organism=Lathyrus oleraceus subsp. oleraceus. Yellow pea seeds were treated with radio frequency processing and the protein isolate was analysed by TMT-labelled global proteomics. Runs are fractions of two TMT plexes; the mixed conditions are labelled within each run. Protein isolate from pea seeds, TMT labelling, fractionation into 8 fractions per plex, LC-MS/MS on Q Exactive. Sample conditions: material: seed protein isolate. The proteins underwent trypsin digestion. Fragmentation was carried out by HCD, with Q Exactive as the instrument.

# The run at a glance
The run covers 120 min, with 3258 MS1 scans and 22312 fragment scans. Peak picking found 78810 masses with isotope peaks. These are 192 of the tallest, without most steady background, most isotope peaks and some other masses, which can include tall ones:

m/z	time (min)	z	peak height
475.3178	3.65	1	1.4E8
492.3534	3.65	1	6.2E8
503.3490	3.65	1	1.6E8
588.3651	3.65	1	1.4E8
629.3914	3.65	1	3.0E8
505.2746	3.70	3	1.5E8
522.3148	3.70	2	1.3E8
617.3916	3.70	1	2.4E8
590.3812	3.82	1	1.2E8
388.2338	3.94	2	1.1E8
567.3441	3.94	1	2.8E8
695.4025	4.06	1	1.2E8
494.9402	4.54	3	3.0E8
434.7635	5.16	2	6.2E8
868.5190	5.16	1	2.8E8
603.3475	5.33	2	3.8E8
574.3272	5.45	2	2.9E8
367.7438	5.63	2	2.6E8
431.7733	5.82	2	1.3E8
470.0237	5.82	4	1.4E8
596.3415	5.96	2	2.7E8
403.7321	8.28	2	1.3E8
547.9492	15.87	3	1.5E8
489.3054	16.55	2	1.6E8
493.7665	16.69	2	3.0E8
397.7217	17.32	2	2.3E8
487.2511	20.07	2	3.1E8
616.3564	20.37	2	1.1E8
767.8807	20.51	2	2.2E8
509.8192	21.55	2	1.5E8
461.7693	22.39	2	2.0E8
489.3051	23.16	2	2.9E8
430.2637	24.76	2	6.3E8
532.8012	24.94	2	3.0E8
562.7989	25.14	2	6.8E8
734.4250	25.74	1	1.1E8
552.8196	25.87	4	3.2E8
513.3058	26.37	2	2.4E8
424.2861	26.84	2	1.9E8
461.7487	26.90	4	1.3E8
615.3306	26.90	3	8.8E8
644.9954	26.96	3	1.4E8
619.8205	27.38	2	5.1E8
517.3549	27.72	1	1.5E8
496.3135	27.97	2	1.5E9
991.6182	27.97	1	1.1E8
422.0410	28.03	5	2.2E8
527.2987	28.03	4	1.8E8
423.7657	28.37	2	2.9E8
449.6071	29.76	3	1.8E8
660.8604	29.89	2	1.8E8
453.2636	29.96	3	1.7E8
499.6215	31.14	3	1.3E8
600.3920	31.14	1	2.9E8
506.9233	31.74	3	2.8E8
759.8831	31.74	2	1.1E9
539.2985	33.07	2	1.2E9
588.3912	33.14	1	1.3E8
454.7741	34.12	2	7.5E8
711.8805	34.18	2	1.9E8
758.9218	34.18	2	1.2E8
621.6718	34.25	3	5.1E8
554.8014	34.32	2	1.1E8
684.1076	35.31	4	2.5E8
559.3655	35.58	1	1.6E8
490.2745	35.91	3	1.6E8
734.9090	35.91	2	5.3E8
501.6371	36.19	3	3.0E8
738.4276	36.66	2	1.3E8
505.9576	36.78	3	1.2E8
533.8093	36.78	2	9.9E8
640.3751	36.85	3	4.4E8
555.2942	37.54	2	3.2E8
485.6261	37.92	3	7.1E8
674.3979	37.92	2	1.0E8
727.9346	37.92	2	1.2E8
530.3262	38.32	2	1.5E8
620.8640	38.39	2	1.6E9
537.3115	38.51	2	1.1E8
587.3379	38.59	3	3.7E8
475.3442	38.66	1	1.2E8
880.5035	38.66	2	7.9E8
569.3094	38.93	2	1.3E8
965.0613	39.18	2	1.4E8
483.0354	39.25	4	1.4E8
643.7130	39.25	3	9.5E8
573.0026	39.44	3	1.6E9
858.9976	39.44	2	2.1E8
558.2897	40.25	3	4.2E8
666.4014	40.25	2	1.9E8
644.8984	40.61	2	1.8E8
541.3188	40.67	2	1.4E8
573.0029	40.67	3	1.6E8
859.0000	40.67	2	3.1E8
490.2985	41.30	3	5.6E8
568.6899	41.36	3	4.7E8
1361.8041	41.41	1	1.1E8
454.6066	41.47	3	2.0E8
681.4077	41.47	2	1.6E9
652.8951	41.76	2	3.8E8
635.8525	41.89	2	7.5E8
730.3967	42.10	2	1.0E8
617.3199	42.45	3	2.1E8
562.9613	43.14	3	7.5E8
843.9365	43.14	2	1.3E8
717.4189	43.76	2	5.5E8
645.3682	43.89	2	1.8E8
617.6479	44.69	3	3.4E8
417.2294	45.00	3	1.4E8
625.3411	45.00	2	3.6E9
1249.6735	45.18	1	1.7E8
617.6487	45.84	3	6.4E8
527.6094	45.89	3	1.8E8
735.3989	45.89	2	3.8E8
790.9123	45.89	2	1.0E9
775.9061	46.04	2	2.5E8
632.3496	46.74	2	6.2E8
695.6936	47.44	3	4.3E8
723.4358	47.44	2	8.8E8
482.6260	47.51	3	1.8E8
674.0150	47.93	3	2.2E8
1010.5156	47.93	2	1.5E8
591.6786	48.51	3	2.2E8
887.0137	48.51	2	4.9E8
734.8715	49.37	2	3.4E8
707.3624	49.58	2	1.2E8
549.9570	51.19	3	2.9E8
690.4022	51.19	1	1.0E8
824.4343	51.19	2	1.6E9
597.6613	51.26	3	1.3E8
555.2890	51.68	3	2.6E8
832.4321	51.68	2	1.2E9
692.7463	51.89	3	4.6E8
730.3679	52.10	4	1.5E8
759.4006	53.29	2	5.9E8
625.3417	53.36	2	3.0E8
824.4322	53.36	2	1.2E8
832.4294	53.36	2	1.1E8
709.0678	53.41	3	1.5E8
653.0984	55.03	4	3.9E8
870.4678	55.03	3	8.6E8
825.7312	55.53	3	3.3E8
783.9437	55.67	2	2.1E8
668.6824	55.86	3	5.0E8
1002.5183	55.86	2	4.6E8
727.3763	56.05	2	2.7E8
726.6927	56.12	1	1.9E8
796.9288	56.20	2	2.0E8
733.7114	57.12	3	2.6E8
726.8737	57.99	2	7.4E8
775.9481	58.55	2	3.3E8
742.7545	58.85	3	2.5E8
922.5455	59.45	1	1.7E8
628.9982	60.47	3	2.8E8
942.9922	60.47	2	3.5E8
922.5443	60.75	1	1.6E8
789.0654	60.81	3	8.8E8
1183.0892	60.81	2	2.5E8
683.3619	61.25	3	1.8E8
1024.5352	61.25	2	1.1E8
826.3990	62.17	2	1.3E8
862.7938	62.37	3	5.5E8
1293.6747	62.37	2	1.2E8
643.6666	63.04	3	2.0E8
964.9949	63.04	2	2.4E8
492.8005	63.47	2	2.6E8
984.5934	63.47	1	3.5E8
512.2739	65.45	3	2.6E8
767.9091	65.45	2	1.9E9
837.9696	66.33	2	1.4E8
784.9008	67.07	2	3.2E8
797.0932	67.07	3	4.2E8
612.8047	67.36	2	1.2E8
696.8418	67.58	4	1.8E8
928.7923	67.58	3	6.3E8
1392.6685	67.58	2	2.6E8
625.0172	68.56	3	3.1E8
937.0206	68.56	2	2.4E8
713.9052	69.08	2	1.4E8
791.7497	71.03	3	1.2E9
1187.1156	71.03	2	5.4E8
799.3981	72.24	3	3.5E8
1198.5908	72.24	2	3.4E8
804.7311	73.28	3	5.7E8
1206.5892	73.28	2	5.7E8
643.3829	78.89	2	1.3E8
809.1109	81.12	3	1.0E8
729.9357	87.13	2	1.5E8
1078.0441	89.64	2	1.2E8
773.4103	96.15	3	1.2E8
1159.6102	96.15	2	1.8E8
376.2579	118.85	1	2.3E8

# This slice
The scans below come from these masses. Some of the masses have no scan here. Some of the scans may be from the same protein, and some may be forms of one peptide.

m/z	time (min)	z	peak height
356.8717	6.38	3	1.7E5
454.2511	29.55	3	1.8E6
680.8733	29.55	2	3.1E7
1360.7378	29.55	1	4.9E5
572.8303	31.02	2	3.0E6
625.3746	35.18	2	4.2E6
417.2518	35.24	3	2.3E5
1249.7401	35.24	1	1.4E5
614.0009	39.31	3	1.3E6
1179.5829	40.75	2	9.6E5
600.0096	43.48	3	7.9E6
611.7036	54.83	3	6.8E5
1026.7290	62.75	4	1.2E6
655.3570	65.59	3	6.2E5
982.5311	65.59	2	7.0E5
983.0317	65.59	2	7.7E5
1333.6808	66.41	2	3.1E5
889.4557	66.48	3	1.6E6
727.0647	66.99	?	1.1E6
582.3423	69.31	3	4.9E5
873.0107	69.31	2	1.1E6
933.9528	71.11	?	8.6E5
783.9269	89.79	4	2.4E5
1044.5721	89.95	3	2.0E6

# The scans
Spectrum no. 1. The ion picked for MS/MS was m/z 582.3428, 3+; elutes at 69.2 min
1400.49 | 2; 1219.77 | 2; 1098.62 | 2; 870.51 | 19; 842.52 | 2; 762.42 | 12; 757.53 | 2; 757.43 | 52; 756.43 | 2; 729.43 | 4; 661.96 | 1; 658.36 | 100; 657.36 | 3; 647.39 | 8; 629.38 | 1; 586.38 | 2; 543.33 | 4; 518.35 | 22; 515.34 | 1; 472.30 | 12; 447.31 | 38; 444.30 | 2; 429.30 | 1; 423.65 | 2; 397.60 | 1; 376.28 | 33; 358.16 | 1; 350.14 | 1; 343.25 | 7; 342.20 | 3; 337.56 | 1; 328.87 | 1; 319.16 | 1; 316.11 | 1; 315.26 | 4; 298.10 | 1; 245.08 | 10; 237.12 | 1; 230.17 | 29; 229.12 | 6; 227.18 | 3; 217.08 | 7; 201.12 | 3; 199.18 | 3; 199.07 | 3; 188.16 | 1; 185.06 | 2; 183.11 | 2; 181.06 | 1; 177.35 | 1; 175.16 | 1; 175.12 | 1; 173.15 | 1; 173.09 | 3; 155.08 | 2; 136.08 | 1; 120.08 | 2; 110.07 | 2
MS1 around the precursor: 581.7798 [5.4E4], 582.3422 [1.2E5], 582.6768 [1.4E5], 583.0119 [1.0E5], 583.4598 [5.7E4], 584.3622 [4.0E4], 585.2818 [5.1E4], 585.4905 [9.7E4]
Best candidate: (tmt)-LEADVLLDEAAK(tmt)
ID confidence: almost certain, 99%
What each peak is:
int. LL-CO	199.18
int. LD-CO	201.12
int. DE-CO	217.08
int. LL	227.18
int. LD	229.12
tag ion	230.17
int. DE	245.08
int. EAD-H2O	298.10
a(1)	315.26
int. EAD	316.11
int. LLD	342.20
b(1)	343.25
int. LDE	358.16
y(1)	376.28
y(2)-H2O	429.30
a(2)	444.30
y(2)	447.31
b(2)	472.30
a(3)	515.34
y(3)	518.35
b(3)	543.33
y(4)-H2O	629.38
y(4)	647.39
b(4)	658.36
a(5)	729.43
b(5)	757.43
y(5)	762.42
a(6)	842.52
b(6)	870.51
b(8)	1098.62

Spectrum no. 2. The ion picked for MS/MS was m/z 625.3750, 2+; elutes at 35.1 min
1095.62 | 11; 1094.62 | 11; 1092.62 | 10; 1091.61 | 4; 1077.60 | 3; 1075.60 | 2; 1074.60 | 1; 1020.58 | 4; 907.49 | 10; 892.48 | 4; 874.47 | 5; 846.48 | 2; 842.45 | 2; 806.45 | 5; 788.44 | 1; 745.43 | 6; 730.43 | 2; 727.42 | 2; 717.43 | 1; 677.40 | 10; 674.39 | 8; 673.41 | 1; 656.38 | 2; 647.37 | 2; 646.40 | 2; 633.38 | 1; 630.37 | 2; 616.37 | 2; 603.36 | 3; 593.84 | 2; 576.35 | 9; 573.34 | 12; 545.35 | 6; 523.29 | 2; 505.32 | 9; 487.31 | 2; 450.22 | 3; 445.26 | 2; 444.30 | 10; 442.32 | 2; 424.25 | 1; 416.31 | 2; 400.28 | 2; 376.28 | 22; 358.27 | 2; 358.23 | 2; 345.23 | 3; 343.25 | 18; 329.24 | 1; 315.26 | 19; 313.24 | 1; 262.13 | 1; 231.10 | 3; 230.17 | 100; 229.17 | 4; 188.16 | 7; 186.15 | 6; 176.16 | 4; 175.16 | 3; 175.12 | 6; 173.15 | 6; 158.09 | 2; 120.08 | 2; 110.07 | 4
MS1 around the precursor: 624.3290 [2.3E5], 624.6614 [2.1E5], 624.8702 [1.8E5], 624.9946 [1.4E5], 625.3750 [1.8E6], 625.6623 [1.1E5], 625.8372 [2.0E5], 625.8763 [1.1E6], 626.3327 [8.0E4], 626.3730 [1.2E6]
Best candidate: (tmt)-LTETAEK(tmt)
ID confidence: almost certain, 99%
What each peak is:
tag ion	230.17
int. TE	231.10
a(1)	315.26
b(1)	343.25
y(1)-H2O	358.27
y(1)	376.28
a(2)	416.31
b(2)	444.30
y(2)-H2O	487.31
y(2)	505.32
a(3)	545.35
b(3)	573.34
y(3)	576.35
precursor-H2O 2+	616.37
a(4)	646.40
b(4)-H2O	656.38
b(4)	674.39
y(4)	677.40
a(5)	717.43
b(5)-H2O	727.42
b(5)	745.43
y(5)-H2O	788.44
y(5)	806.45
a(6)	846.48
b(6)	874.47
y(6)	907.49

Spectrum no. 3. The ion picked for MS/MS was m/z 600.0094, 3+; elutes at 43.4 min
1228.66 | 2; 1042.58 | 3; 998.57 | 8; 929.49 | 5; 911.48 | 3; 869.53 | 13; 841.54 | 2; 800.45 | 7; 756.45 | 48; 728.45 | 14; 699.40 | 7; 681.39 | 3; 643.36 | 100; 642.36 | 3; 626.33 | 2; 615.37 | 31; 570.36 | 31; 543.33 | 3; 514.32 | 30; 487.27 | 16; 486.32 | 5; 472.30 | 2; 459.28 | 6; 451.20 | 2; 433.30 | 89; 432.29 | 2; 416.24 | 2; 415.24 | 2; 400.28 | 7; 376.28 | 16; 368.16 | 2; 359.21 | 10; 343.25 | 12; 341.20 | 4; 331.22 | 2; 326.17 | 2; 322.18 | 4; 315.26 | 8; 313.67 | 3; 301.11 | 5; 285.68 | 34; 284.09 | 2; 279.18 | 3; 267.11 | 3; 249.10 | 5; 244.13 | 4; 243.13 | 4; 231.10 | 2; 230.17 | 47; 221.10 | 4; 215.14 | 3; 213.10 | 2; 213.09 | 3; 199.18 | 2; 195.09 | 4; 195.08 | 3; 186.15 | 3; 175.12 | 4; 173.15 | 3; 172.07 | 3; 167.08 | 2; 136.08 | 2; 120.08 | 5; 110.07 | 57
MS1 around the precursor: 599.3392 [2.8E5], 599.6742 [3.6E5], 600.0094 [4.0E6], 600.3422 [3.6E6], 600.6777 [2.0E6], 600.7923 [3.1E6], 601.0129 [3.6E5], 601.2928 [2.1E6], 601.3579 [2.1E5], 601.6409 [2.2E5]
Best candidate: (tmt)-IGNEIIETEHGK(tmt)
ID confidence: almost certain, 99%
What each peak is:
H immonium	110.07
int. GN	172.07
int. HG	195.09
int. ET-H2O	213.09
int. EI-CO	215.14
tag ion	230.17
int. ET	231.10
int. EI	243.13
int. EH-H2O	249.10
int. EH	267.11
y(3) 2+	285.68
int. GNE	301.11
a(1)	315.26
y(4)-H2O 2+	341.20
b(1)	343.25
int. TEH	368.16
y(1)	376.28
b(2)	400.28
y(2)	433.30
a(3)	486.32
b(3)	514.32
y(3)	570.36
a(4)	615.37
b(4)-NH3	626.33
b(4)	643.36
y(4)-H2O	681.39
y(4)	699.40
a(5)	728.45
b(5)	756.45
y(5)	800.45
a(6)	841.54
b(6)	869.53
y(6)-H2O	911.48
y(6)	929.49
b(7)	998.57
y(7)	1042.58
b(9)	1228.66

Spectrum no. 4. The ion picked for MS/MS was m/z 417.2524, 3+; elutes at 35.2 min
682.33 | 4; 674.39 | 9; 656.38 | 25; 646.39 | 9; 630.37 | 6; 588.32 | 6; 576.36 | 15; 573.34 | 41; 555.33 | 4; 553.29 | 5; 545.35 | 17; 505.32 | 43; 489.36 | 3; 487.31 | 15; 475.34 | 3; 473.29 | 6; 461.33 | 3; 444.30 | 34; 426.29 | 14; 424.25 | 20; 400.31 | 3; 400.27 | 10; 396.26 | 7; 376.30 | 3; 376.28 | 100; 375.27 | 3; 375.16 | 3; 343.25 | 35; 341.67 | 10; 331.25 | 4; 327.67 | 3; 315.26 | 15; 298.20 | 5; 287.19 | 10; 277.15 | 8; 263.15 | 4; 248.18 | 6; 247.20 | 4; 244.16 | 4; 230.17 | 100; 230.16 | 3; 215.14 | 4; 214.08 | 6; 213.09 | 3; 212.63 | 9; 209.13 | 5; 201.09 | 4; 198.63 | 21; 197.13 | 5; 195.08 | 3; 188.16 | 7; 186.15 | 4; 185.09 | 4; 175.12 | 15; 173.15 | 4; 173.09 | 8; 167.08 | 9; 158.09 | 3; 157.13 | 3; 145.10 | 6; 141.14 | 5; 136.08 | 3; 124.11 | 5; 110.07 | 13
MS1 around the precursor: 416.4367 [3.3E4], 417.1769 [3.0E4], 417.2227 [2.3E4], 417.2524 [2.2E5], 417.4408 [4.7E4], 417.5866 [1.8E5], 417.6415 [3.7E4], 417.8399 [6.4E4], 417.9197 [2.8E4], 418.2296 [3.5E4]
The same neutral mass as scan 2, at another charge and at about the same time. The peaks in common include scan 2's b(1), b(2), b(3), b(4), y(1), y(2) and y(3).
Best candidate: (tmt)-LTETAEK(tmt)
ID confidence: almost certain, 98%
What each peak is:
int. TA-CO	145.10
int. TA	173.09
int. AE	201.09
tag ion	230.17
y(2)-H2O 2+	244.16
a(1)	315.26
b(1)	343.25
y(1)	376.28
b(2)-H2O	426.29
b(2)	444.30
y(2)-H2O	487.31
y(2)	505.32
a(3)	545.35
b(3)-H2O	555.33
b(3)	573.34
y(3)	576.36
a(4)	646.39
b(4)-H2O	656.38
b(4)	674.39

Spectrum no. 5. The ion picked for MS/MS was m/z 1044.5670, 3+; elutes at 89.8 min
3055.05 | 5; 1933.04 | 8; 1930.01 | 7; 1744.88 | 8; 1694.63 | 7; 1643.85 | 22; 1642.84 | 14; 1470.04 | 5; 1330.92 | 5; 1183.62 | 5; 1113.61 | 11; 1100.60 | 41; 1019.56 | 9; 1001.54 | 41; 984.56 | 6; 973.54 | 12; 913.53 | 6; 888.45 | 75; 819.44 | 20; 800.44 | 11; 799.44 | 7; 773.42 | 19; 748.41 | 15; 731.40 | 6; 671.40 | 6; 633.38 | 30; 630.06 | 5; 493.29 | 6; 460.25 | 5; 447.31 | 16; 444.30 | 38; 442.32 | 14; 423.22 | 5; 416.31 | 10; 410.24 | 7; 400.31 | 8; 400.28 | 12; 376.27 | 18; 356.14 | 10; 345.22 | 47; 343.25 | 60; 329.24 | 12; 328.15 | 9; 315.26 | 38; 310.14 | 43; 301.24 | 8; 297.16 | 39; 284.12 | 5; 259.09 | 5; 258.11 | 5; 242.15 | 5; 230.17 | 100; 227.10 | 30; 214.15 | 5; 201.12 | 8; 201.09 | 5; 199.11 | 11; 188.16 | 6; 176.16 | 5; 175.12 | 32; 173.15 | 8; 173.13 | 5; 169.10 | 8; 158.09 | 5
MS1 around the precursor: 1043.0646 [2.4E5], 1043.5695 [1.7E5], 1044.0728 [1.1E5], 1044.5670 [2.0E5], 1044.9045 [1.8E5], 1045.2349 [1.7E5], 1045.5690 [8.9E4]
Best candidate: (tmt)-VISEDDIVPETIPAQLYSIADGEAK(tmt)
ID confidence: almost certain, 99%
What each peak is:
tag ion	230.17
int. GEA	258.11
int. PAQ	297.16
a(1)	301.24
int. PET-H2O	310.14
int. PET	328.15
b(1)	329.24
y(1)	376.27
int. IPAQ	410.24
b(2)	442.32
y(2)	447.31
y(4)	633.38
y(5)	748.41
b(5)	773.42
y(6)	819.44
b(6)	888.45
a(7)	973.54
b(7)	1001.54
y(8)	1019.56
b(8)	1100.60
y(19)-H2O 2+	1113.61
b(16)-NH3	1933.04

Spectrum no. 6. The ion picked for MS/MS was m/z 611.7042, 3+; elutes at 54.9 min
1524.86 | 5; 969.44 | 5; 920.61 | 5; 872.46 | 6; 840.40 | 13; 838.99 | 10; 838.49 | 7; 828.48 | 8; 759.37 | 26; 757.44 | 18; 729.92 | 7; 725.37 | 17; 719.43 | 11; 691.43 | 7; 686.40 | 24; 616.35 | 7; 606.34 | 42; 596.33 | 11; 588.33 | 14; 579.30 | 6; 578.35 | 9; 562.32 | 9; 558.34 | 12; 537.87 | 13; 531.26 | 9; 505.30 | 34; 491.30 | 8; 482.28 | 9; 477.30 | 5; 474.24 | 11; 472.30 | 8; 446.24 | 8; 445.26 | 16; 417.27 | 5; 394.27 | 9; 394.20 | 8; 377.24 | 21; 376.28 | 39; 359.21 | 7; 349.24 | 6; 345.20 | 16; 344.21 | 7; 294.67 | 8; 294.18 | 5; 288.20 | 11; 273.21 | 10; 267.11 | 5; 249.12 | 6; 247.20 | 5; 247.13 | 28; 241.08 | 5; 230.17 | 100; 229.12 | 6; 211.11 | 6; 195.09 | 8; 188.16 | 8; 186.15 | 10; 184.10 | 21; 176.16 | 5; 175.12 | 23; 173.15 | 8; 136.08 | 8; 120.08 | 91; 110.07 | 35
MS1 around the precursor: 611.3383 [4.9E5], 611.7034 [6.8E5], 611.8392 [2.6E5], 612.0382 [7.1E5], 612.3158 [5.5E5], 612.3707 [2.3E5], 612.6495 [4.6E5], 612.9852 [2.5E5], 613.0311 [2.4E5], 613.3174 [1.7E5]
Best candidate: (tmt)-DEGIDLLK(tmt)DK(tmt)
ID confidence: highly likely, 90%
What each peak is:
tag ion	230.17
b(1)	345.20
y(1)	376.28
a(2)	446.24
b(2)	474.24
y(2)	491.30
b(3)	531.26
y(5) 2+	537.87
b(5)	759.37
b(6)	872.46

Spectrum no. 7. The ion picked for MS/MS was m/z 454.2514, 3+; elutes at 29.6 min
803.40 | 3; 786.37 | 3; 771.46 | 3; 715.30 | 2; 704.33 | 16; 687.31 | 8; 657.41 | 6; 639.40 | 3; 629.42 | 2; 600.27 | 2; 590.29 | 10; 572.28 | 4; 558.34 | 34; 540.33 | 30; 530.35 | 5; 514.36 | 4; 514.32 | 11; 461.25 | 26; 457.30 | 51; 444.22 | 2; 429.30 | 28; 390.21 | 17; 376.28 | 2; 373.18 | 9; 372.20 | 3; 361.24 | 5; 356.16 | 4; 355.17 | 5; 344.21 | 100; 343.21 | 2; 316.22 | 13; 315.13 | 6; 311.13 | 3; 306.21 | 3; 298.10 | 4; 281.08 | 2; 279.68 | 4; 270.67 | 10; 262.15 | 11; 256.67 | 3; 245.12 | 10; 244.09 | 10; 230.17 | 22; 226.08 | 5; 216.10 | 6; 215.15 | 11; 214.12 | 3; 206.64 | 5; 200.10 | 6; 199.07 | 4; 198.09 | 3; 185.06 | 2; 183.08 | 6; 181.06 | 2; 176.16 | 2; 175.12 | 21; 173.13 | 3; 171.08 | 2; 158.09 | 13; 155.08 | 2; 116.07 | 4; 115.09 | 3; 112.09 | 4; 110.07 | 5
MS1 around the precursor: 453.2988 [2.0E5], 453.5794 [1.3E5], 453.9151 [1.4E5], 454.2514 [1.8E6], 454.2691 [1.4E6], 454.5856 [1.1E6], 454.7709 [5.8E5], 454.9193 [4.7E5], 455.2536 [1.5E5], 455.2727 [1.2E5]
Best candidate: (tmt)-NITVNEAQSR
ID confidence: almost certain, 99%
What each peak is:
R-NH3 immonium	112.09
y(1)-NH3	158.09
y(1)	175.12
int. QS-H2O	198.09
int. AQ	200.10
int. VN	214.12
int. QS	216.10
int. NE-H2O	226.08
tag ion	230.17
int. NE	244.09
y(2)-NH3	245.12
y(2)	262.15
int. NEA	315.13
a(1)	316.22
b(1)	344.21
y(3)-H2O	372.20
y(3)-NH3	373.18
y(3)	390.21
a(2)	429.30
y(4)-NH3	444.22
b(2)	457.30
y(4)	461.25
a(3)	530.35
b(3)-H2O	540.33
b(3)	558.34
y(5)-H2O	572.28
y(5)	590.29
a(4)	629.42
b(4)-H2O	639.40
b(4)	657.41
y(6)-NH3	687.31
y(6)	704.33
b(5)	771.46
y(7)-NH3	786.37
y(7)	803.40

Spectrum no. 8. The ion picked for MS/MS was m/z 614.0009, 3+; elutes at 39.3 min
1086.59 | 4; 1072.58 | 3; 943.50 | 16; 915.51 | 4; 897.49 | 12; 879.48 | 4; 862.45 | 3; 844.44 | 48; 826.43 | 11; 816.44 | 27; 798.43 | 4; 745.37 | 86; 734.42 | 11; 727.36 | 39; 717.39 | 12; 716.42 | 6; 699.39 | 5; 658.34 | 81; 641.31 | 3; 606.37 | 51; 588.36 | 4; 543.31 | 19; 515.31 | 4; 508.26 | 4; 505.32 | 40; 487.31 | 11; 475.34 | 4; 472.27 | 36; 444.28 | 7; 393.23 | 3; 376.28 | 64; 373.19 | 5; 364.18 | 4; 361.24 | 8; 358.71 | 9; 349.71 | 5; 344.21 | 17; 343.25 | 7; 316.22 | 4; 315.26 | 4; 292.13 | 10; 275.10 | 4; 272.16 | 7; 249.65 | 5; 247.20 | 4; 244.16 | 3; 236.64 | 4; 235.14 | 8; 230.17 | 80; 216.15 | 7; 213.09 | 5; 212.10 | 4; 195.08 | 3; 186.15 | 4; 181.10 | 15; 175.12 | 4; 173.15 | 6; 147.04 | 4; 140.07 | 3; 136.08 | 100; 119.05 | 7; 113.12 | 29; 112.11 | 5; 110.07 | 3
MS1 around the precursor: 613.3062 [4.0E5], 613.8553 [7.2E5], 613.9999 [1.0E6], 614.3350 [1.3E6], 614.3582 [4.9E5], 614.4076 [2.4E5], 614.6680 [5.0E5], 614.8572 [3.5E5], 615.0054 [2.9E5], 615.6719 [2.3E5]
Best candidate: (tmt)-NQADSVVYQTEK(tmt)
ID confidence: almost certain, 99%
What each peak is:
Y immonium	136.08
tag ion	230.17
y(2)-H2O 2+	244.16
int. YQ	292.13
a(1)	316.22
b(1)	344.21
y(4)-H2O 2+	358.71
y(1)	376.28
a(2)	444.28
b(2)	472.27
y(2)-H2O	487.31
y(2)	505.32
a(3)	515.31
b(3)	543.31
y(3)-H2O	588.36
y(3)	606.37
b(4)-NH3	641.31
b(4)	658.34
y(4)-H2O	716.42
y(4)-NH3	717.39
b(5)-H2O	727.36
y(4)	734.42
b(5)	745.37
a(6)	816.44
b(6)-H2O	826.43
b(6)	844.44
y(5)-H2O	879.48
y(5)	897.49
a(7)	915.51
b(7)	943.50

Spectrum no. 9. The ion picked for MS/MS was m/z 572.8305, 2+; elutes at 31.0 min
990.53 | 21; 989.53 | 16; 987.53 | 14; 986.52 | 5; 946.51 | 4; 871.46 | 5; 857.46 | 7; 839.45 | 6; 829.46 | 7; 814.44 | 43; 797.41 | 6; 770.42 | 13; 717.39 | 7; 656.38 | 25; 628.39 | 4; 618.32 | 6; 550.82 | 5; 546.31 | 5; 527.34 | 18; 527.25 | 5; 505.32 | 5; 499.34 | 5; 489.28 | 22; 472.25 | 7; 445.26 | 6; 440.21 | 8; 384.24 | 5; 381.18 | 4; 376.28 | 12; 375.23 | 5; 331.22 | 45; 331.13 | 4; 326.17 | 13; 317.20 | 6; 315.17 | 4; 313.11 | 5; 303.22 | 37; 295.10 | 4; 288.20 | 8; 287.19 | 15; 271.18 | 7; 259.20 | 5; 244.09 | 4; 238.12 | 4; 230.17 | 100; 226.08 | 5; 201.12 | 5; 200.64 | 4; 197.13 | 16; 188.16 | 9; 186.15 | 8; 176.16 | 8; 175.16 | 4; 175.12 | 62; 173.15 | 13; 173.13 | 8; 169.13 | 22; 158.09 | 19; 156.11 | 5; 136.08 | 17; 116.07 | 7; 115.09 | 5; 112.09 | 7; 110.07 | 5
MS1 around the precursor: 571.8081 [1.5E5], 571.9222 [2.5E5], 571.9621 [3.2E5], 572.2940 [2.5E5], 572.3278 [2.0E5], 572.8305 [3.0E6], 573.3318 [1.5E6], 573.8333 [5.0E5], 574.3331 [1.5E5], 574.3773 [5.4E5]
Best candidate: (tmt)-TPVENSLR
ID confidence: almost certain, 99%
What each peak is:
R-NH3 immonium	112.09
y(1)-NH3	158.09
int. PV-CO	169.13
int. SL-CO	173.13
y(1)	175.12
int. PV	197.13
int. SL	201.12
int. EN-H2O	226.08
tag ion	230.17
int. EN	244.09
y(2)-NH3	271.18
y(2)	288.20
a(1)	303.22
int. ENS-H2O	313.11
int. NSL	315.17
int. PVE	326.17
int. ENS	331.13
b(1)	331.22
y(3)	375.23
int. PVEN	440.21
y(4)-NH3	472.25
y(4)	489.28
a(3)	499.34
int. PVENS	527.25
b(3)	527.34
y(5)	618.32
a(4)	628.39
b(4)	656.38
y(6)	717.39
b(5)	770.42
y(7)-NH3	797.41
y(7)	814.44
a(6)	829.46
b(6)-H2O	839.45
b(6)	857.46

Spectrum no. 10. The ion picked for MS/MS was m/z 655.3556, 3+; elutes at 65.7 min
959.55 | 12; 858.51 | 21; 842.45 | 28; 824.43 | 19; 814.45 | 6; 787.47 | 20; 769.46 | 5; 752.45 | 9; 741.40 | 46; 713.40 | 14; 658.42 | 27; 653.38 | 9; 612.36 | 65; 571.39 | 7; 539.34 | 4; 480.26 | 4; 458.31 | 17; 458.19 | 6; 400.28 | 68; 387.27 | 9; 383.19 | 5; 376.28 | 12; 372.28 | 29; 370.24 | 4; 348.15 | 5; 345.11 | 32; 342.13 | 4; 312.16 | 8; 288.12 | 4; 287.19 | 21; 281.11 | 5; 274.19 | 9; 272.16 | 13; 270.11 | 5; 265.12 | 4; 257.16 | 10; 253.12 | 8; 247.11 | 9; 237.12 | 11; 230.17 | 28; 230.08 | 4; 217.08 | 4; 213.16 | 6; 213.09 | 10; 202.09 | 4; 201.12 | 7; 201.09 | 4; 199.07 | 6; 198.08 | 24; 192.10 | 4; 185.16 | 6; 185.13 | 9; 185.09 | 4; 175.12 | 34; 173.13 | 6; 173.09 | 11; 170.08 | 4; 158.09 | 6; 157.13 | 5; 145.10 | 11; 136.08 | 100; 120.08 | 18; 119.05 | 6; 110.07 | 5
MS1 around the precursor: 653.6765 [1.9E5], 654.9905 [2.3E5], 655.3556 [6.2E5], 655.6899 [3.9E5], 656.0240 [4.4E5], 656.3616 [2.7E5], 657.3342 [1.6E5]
Best candidate: (tmt)-GLPDETYTAESIALVR
ID confidence: almost certain, 99%
What each peak is:
Y immonium	136.08
int. TA-CO	145.10
int. IA-CO	157.13
y(1)-NH3	158.09
int. TA	173.09
int. SI-CO	173.13
y(1)	175.12
int. PD-CO	185.09
int. IA	185.13
int. LV-CO	185.16
int. ES-H2O	199.07
int. AE	201.09
int. SI	201.12
int. PD	213.09
int. LV	213.16
int. ES	217.08
tag ion	230.17
int. TY-CO	237.12
int. TY-H2O	247.11
y(2)-NH3	257.16
int. TY	265.12
int. AES-H2O	270.11
int. SIA	272.16
y(2)	274.19
b(1)	287.19
int. AES	288.12
int. PDE	342.13
y(3)-NH3	370.24
a(2)	372.28
y(3)	387.27
b(2)	400.28
y(4)	458.31
y(5)	571.39
b(4)	612.36
y(6)	658.42
a(5)	713.40
b(5)	741.40
y(7)-H2O	769.46
y(7)	787.47
a(6)	814.45
b(6)-H2O	824.43
b(6)	842.45
y(8)	858.51
y(9)	959.55

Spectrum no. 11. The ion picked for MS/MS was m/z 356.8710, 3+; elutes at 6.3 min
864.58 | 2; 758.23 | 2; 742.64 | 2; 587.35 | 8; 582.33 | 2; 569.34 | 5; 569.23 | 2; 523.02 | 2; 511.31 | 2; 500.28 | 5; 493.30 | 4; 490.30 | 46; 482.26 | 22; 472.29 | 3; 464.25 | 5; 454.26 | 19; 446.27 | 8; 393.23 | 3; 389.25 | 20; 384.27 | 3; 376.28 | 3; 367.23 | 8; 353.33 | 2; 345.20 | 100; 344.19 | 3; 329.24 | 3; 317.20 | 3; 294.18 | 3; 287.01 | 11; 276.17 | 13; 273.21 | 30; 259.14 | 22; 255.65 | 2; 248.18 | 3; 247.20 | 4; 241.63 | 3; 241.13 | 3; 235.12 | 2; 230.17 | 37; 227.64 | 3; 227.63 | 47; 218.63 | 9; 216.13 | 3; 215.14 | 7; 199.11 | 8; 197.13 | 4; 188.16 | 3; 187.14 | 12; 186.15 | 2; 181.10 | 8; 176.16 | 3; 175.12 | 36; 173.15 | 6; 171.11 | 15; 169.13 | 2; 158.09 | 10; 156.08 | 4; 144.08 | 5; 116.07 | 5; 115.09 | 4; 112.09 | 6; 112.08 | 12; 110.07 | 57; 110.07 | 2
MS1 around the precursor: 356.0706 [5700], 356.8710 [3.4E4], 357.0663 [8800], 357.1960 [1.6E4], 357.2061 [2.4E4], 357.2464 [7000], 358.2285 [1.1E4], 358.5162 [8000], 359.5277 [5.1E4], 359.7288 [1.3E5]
Best candidate: (tmt)-DHPTITR
ID confidence: almost certain, 99%
What each peak is:
H immonium	110.07
R-NH3 immonium	112.09
y(1)-NH3	158.09
int. PT-CO	171.11
y(1)	175.12
int. PT-H2O	181.10
int. TI-CO	187.14
int. TI-H2O	197.13
int. PT	199.11
int. TI	215.14
tag ion	230.17
int. HP	235.12
b(2) 2+	241.63
y(2)-NH3	259.14
y(2)	276.17
y(5) 2+	294.18
a(1)	317.20
b(1)	345.20
y(3)	389.25
a(2)	454.26
b(2)-H2O	464.25
y(4)-H2O	472.29
b(2)	482.26
y(4)	490.30
y(5)-H2O	569.34
y(5)	587.35

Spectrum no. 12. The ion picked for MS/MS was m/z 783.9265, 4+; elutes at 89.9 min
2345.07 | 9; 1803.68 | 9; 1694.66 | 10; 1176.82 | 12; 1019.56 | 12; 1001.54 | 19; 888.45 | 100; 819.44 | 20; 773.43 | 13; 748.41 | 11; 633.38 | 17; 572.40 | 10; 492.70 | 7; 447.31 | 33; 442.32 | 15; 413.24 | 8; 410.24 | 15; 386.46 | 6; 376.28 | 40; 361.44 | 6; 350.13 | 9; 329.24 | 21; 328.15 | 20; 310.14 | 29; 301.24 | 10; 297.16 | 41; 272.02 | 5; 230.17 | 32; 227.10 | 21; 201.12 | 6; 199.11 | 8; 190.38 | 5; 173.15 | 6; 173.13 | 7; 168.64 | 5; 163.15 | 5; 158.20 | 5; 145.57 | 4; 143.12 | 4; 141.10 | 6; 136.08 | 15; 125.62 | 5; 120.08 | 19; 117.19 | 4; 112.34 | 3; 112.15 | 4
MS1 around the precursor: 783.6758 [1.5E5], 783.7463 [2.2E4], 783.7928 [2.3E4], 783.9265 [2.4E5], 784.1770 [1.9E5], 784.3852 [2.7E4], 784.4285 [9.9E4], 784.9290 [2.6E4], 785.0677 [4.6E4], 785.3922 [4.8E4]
Best candidate: (tmt)-VISEDDIVPETIPAQLYSIADGEAK(tmt) via the M+1 peak
ID confidence: highly likely, 90%
What each peak is:
Y immonium	136.08
int. IS-CO	173.13
int. PE-CO	199.11
int. IS	201.12
int. PE	227.10
tag ion	230.17
int. PAQ	297.16
a(1)	301.24
int. PET-H2O	310.14
int. PET	328.15
b(1)	329.24
y(1)	376.28
int. IPAQ	410.24
b(2)	442.32
y(2)	447.31
y(4)	633.38
y(5)	748.41
b(5)	773.43
y(6)	819.44
b(6)	888.45
b(7)	1001.54
y(8)	1019.56

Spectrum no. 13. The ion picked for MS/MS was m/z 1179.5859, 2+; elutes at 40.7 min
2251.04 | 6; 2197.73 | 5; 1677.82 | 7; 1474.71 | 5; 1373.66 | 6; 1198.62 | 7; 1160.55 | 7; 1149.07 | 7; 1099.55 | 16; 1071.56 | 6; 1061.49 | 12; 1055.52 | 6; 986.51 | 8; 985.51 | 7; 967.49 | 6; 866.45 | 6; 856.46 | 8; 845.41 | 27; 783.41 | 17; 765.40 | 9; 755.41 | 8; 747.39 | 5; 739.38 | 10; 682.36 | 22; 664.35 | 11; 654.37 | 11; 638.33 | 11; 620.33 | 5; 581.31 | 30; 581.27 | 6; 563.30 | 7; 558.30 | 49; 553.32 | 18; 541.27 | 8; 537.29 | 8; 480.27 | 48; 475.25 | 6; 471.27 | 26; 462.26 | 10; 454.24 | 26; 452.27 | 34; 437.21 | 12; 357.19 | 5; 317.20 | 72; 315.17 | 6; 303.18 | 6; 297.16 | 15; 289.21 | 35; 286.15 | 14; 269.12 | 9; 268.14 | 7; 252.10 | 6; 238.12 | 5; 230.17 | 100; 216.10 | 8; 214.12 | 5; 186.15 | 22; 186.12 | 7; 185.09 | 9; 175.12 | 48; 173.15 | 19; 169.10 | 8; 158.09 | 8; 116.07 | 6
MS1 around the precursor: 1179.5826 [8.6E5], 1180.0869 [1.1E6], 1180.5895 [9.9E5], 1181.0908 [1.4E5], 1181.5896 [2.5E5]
Best candidate: (tmt)-SYTTTTTNVVSEGTESPAQR
ID confidence: almost certain, 99%
What each peak is:
y(1)-NH3	158.09
int. PA	169.10
y(1)	175.12
int. SP	185.09
int. NV-CO	186.12
int. NV	214.12
int. TN	216.10
tag ion	230.17
y(2)-NH3	286.15
a(1)	289.21
int. PAQ	297.16
y(2)	303.18
int. TNV	315.17
b(1)	317.20
y(3)-NH3	357.19
a(2)	452.27
y(4)-NH3	454.24
b(2)-H2O	462.26
y(4)	471.27
b(2)	480.27
y(5)-NH3	541.27
a(3)	553.32
y(5)	558.30
b(3)-H2O	563.30
b(3)	581.31
a(4)	654.37
b(4)-H2O	664.35
b(4)	682.36
a(5)	755.41
b(5)-H2O	765.40
b(5)	783.41
y(8)	845.41
b(6)-H2O	866.45
b(7)-H2O	967.49
b(7)	985.51
b(7) isotope	986.51
y(10)	1061.49
a(8)	1071.56
b(8)	1099.55
y(11)	1160.55
b(9)	1198.62
y(13)	1373.66
y(14)	1474.71

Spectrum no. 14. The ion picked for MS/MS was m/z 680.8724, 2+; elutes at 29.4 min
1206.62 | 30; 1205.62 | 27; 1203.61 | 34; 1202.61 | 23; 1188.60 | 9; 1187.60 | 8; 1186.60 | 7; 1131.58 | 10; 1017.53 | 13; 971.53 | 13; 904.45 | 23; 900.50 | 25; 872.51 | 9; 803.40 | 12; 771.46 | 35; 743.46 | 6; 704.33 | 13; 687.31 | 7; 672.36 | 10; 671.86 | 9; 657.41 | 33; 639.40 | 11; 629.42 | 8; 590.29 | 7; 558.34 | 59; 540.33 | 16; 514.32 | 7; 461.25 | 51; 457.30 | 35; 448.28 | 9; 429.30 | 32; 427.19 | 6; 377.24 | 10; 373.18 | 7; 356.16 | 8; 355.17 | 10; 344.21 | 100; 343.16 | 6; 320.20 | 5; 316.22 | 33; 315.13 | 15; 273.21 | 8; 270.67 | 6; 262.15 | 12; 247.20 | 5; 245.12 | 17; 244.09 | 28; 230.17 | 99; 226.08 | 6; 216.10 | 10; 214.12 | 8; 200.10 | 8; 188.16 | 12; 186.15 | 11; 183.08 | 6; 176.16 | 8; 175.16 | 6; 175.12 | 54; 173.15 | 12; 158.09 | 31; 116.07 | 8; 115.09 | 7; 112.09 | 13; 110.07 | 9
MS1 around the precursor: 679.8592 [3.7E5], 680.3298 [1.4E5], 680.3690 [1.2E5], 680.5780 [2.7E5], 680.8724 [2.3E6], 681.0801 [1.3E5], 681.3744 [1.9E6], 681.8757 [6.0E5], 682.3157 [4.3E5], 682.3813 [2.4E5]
Same neutral mass as scan 7, in a different charge state and at about the same time. The peaks in common include scan 7's b(4), b(5), y(1), y(2), y(4), y(5), y(6) and y(7).
Best candidate: (tmt)-NITVNEAQSR
ID confidence: almost certain, 99%
What each peak is:
R-NH3 immonium	112.09
y(1)-NH3	158.09
y(1)	175.12
int. AQ	200.10
int. VN	214.12
int. QS	216.10
int. NE-H2O	226.08
tag ion	230.17
int. NE	244.09
y(2)-NH3	245.12
y(2)	262.15
int. NEA	315.13
a(1)	316.22
int. VNE	343.16
b(1)	344.21
y(3)-NH3	373.18
a(2)	429.30
b(2)	457.30
y(4)	461.25
b(3)-H2O	540.33
b(3)	558.34
y(5)	590.29
a(4)	629.42
b(4)-H2O	639.40
b(4)	657.41
precursor-H2O 2+	671.86
precursor-NH3 2+	672.36
y(6)-NH3	687.31
y(6)	704.33
a(5)	743.46
b(5)	771.46
y(7)	803.40
a(6)	872.51
b(6)	900.50
y(8)	904.45
b(7)	971.53
y(9)	1017.53

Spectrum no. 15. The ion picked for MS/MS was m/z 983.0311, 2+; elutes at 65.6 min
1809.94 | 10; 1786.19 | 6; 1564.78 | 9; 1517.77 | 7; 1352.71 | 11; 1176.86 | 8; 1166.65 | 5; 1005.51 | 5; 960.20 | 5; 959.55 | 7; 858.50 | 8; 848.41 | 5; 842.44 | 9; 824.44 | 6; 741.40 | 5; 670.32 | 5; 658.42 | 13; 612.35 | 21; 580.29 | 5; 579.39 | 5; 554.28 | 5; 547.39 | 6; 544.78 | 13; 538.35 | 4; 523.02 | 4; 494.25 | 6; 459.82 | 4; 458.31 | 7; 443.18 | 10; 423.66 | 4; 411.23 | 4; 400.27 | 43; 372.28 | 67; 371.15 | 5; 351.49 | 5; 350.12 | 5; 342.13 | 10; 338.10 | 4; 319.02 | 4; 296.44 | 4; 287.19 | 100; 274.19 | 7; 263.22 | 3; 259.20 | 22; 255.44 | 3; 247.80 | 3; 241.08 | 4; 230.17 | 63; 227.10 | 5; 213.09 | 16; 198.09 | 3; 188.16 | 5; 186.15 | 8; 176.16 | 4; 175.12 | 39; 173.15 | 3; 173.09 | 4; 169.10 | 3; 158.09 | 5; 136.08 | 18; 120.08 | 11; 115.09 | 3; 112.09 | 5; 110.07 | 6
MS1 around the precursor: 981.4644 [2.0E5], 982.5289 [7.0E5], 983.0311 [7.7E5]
Best candidate: (tmt)-GLPDETYTAESIALVR via the M+1 peak
ID confidence: almost certain, 99%
What each peak is:
R-NH3 immonium	112.09
Y immonium	136.08
y(1)-NH3	158.09
int. TA	173.09
y(1)	175.12
int. PD	213.09
tag ion	230.17
a(1)	259.20
y(2)	274.19
b(1)	287.19
int. PDE	342.13
a(2)	372.28
b(2)	400.27
int. PDET	443.18
y(4)	458.31
b(4)	612.35
y(6)	658.42
b(5)	741.40
b(6)-H2O	824.44
b(6)	842.44
y(8)	858.50
y(9)	959.55
b(7)	1005.51
y(12)	1352.71
y(14)	1564.78

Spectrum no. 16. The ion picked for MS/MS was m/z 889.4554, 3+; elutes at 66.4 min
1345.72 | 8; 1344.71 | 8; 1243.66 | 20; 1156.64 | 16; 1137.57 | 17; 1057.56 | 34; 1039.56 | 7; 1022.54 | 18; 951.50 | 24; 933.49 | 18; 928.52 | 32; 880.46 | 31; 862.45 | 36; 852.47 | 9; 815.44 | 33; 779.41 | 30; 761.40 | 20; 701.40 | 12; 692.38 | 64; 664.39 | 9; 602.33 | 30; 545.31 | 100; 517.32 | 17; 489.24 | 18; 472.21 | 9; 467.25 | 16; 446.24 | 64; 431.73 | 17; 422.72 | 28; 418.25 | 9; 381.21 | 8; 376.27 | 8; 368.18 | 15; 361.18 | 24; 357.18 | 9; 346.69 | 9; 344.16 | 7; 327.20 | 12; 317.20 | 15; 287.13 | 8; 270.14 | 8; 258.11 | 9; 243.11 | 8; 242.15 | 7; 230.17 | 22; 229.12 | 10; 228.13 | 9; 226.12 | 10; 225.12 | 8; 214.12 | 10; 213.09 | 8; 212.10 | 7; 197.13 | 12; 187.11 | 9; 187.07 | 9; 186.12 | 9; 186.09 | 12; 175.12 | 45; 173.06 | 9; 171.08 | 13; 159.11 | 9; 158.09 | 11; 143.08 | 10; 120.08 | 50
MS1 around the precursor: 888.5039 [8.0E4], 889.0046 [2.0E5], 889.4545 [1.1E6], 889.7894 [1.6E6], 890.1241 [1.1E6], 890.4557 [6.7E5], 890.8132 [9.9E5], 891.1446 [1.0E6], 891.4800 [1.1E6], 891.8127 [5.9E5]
Best candidate: (tmt)-SEVFSTAADGQTSVEINVLQGER
ID confidence: almost certain, 99%
What each peak is:
F immonium	120.08
int. AA	143.08
y(1)-NH3	158.09
int. SV-CO	159.11
int. DG	173.06
y(1)	175.12
int. GQ	186.09
int. NV-CO	186.12
int. AD	187.07
int. SV	187.11
int. NV	214.12
int. IN	228.13
int. EV	229.12
tag ion	230.17
int. LQ	242.15
int. AAD	258.11
y(2)-NH3	287.13
b(1)	317.20
int. INV	327.20
y(3)-NH3	344.16
int. EIN	357.18
y(3)	361.18
a(2)	418.25
b(2)	446.24
y(4)-NH3	472.21
y(4)	489.24
a(3)	517.32
b(3)	545.31
y(5)	602.33
a(4)	664.39
b(4)	692.38
y(6)	701.40
b(5)-H2O	761.40
b(5)	779.41
y(7)	815.44
a(6)	852.47
b(6)-H2O	862.45
b(6)	880.46
y(8)	928.52
b(7)-H2O	933.49
b(7)	951.50
b(8)	1022.54
y(9)-H2O	1039.56
y(9)	1057.56
b(9)	1137.57
y(10)	1156.64
y(11)	1243.66
y(12)	1344.71
y(12) isotope	1345.72

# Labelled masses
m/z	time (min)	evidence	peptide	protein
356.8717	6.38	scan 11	(tmt)-DHPTITR	N-carbamoylputrescine amidase (A0A9D5BNQ5)
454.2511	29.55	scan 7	(tmt)-NITVNEAQSR	RRM domain-containing protein (A0A9D4VTL5)
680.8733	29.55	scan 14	(tmt)-NITVNEAQSR	RRM domain-containing protein (A0A9D4VTL5)
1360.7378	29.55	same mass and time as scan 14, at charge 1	(tmt)-NITVNEAQSR	RRM domain-containing protein (A0A9D4VTL5)
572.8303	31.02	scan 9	(tmt)-TPVENSLR	HSP70
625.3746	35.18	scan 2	(tmt)-LTETAEK(tmt)	HSP70
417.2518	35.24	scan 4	(tmt)-LTETAEK(tmt)	HSP70
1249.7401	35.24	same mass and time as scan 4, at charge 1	(tmt)-LTETAEK(tmt)	HSP70
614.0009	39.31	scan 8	(tmt)-NQADSVVYQTEK(tmt)	HSP70
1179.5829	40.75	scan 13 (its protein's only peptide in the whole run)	(tmt)-SYTTTTTNVVSEGTESPAQR	TMEM205-like domain-containing protein (A0A9D4ZYX6) (rests on one peptide)
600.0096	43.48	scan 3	(tmt)-IGNEIIETEHGK(tmt)	N-carbamoylputrescine amidase (A0A9D5BNQ5)
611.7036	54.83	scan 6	(tmt)-DEGIDLLK(tmt)DK(tmt)	HSP70
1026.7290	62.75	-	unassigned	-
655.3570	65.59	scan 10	(tmt)-GLPDETYTAESIALVR	Villin-2 (A0A9D4XV13)
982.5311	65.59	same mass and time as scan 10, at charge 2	(tmt)-GLPDETYTAESIALVR	Villin-2 (A0A9D4XV13)
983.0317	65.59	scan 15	(tmt)-GLPDETYTAESIALVR via the M+1 peak	Villin-2 (A0A9D4XV13)
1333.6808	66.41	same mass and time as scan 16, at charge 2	(tmt)-SEVFSTAADGQTSVEINVLQGER	HSP70
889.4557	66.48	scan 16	(tmt)-SEVFSTAADGQTSVEINVLQGER	HSP70
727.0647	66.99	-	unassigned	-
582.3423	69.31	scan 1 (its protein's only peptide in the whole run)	(tmt)-LEADVLLDEAAK(tmt)	Protein DJ-1 B (A0A9D4X3Y5) (rests on one peptide)
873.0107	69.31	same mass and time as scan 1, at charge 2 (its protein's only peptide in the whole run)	(tmt)-LEADVLLDEAAK(tmt)	Protein DJ-1 B (A0A9D4X3Y5) (rests on one peptide)
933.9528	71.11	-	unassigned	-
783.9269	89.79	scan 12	(tmt)-VISEDDIVPETIPAQLYSIADGEAK(tmt) via the M+1 peak	Villin-2 (A0A9D4XV13)
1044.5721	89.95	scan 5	(tmt)-VISEDDIVPETIPAQLYSIADGEAK(tmt)	Villin-2 (A0A9D4XV13)

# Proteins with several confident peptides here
- Scans 2, 4, 6, 8, 9 and 16: 5 peptides of Stromal 70 kDa heat shock-related protein, chloroplastic (HSP70, Q02028). These scans cover residues 308-317, 323-329, 379-386, 484-506 and 598-609 of its 706 residues.
- Scans 3 and 11: 2 peptides of N-carbamoylputrescine amidase (KIW84_014776, A0A9D5BNQ5). These scans cover residues 71-77 and 219-230 of its 299 residues.
- Scans 5, 10, 12 and 15: 2 peptides of Villin-2 (KIW84_032499, A0A9D4XV13). These scans cover residues 241-265 and 510-525 of its 981 residues.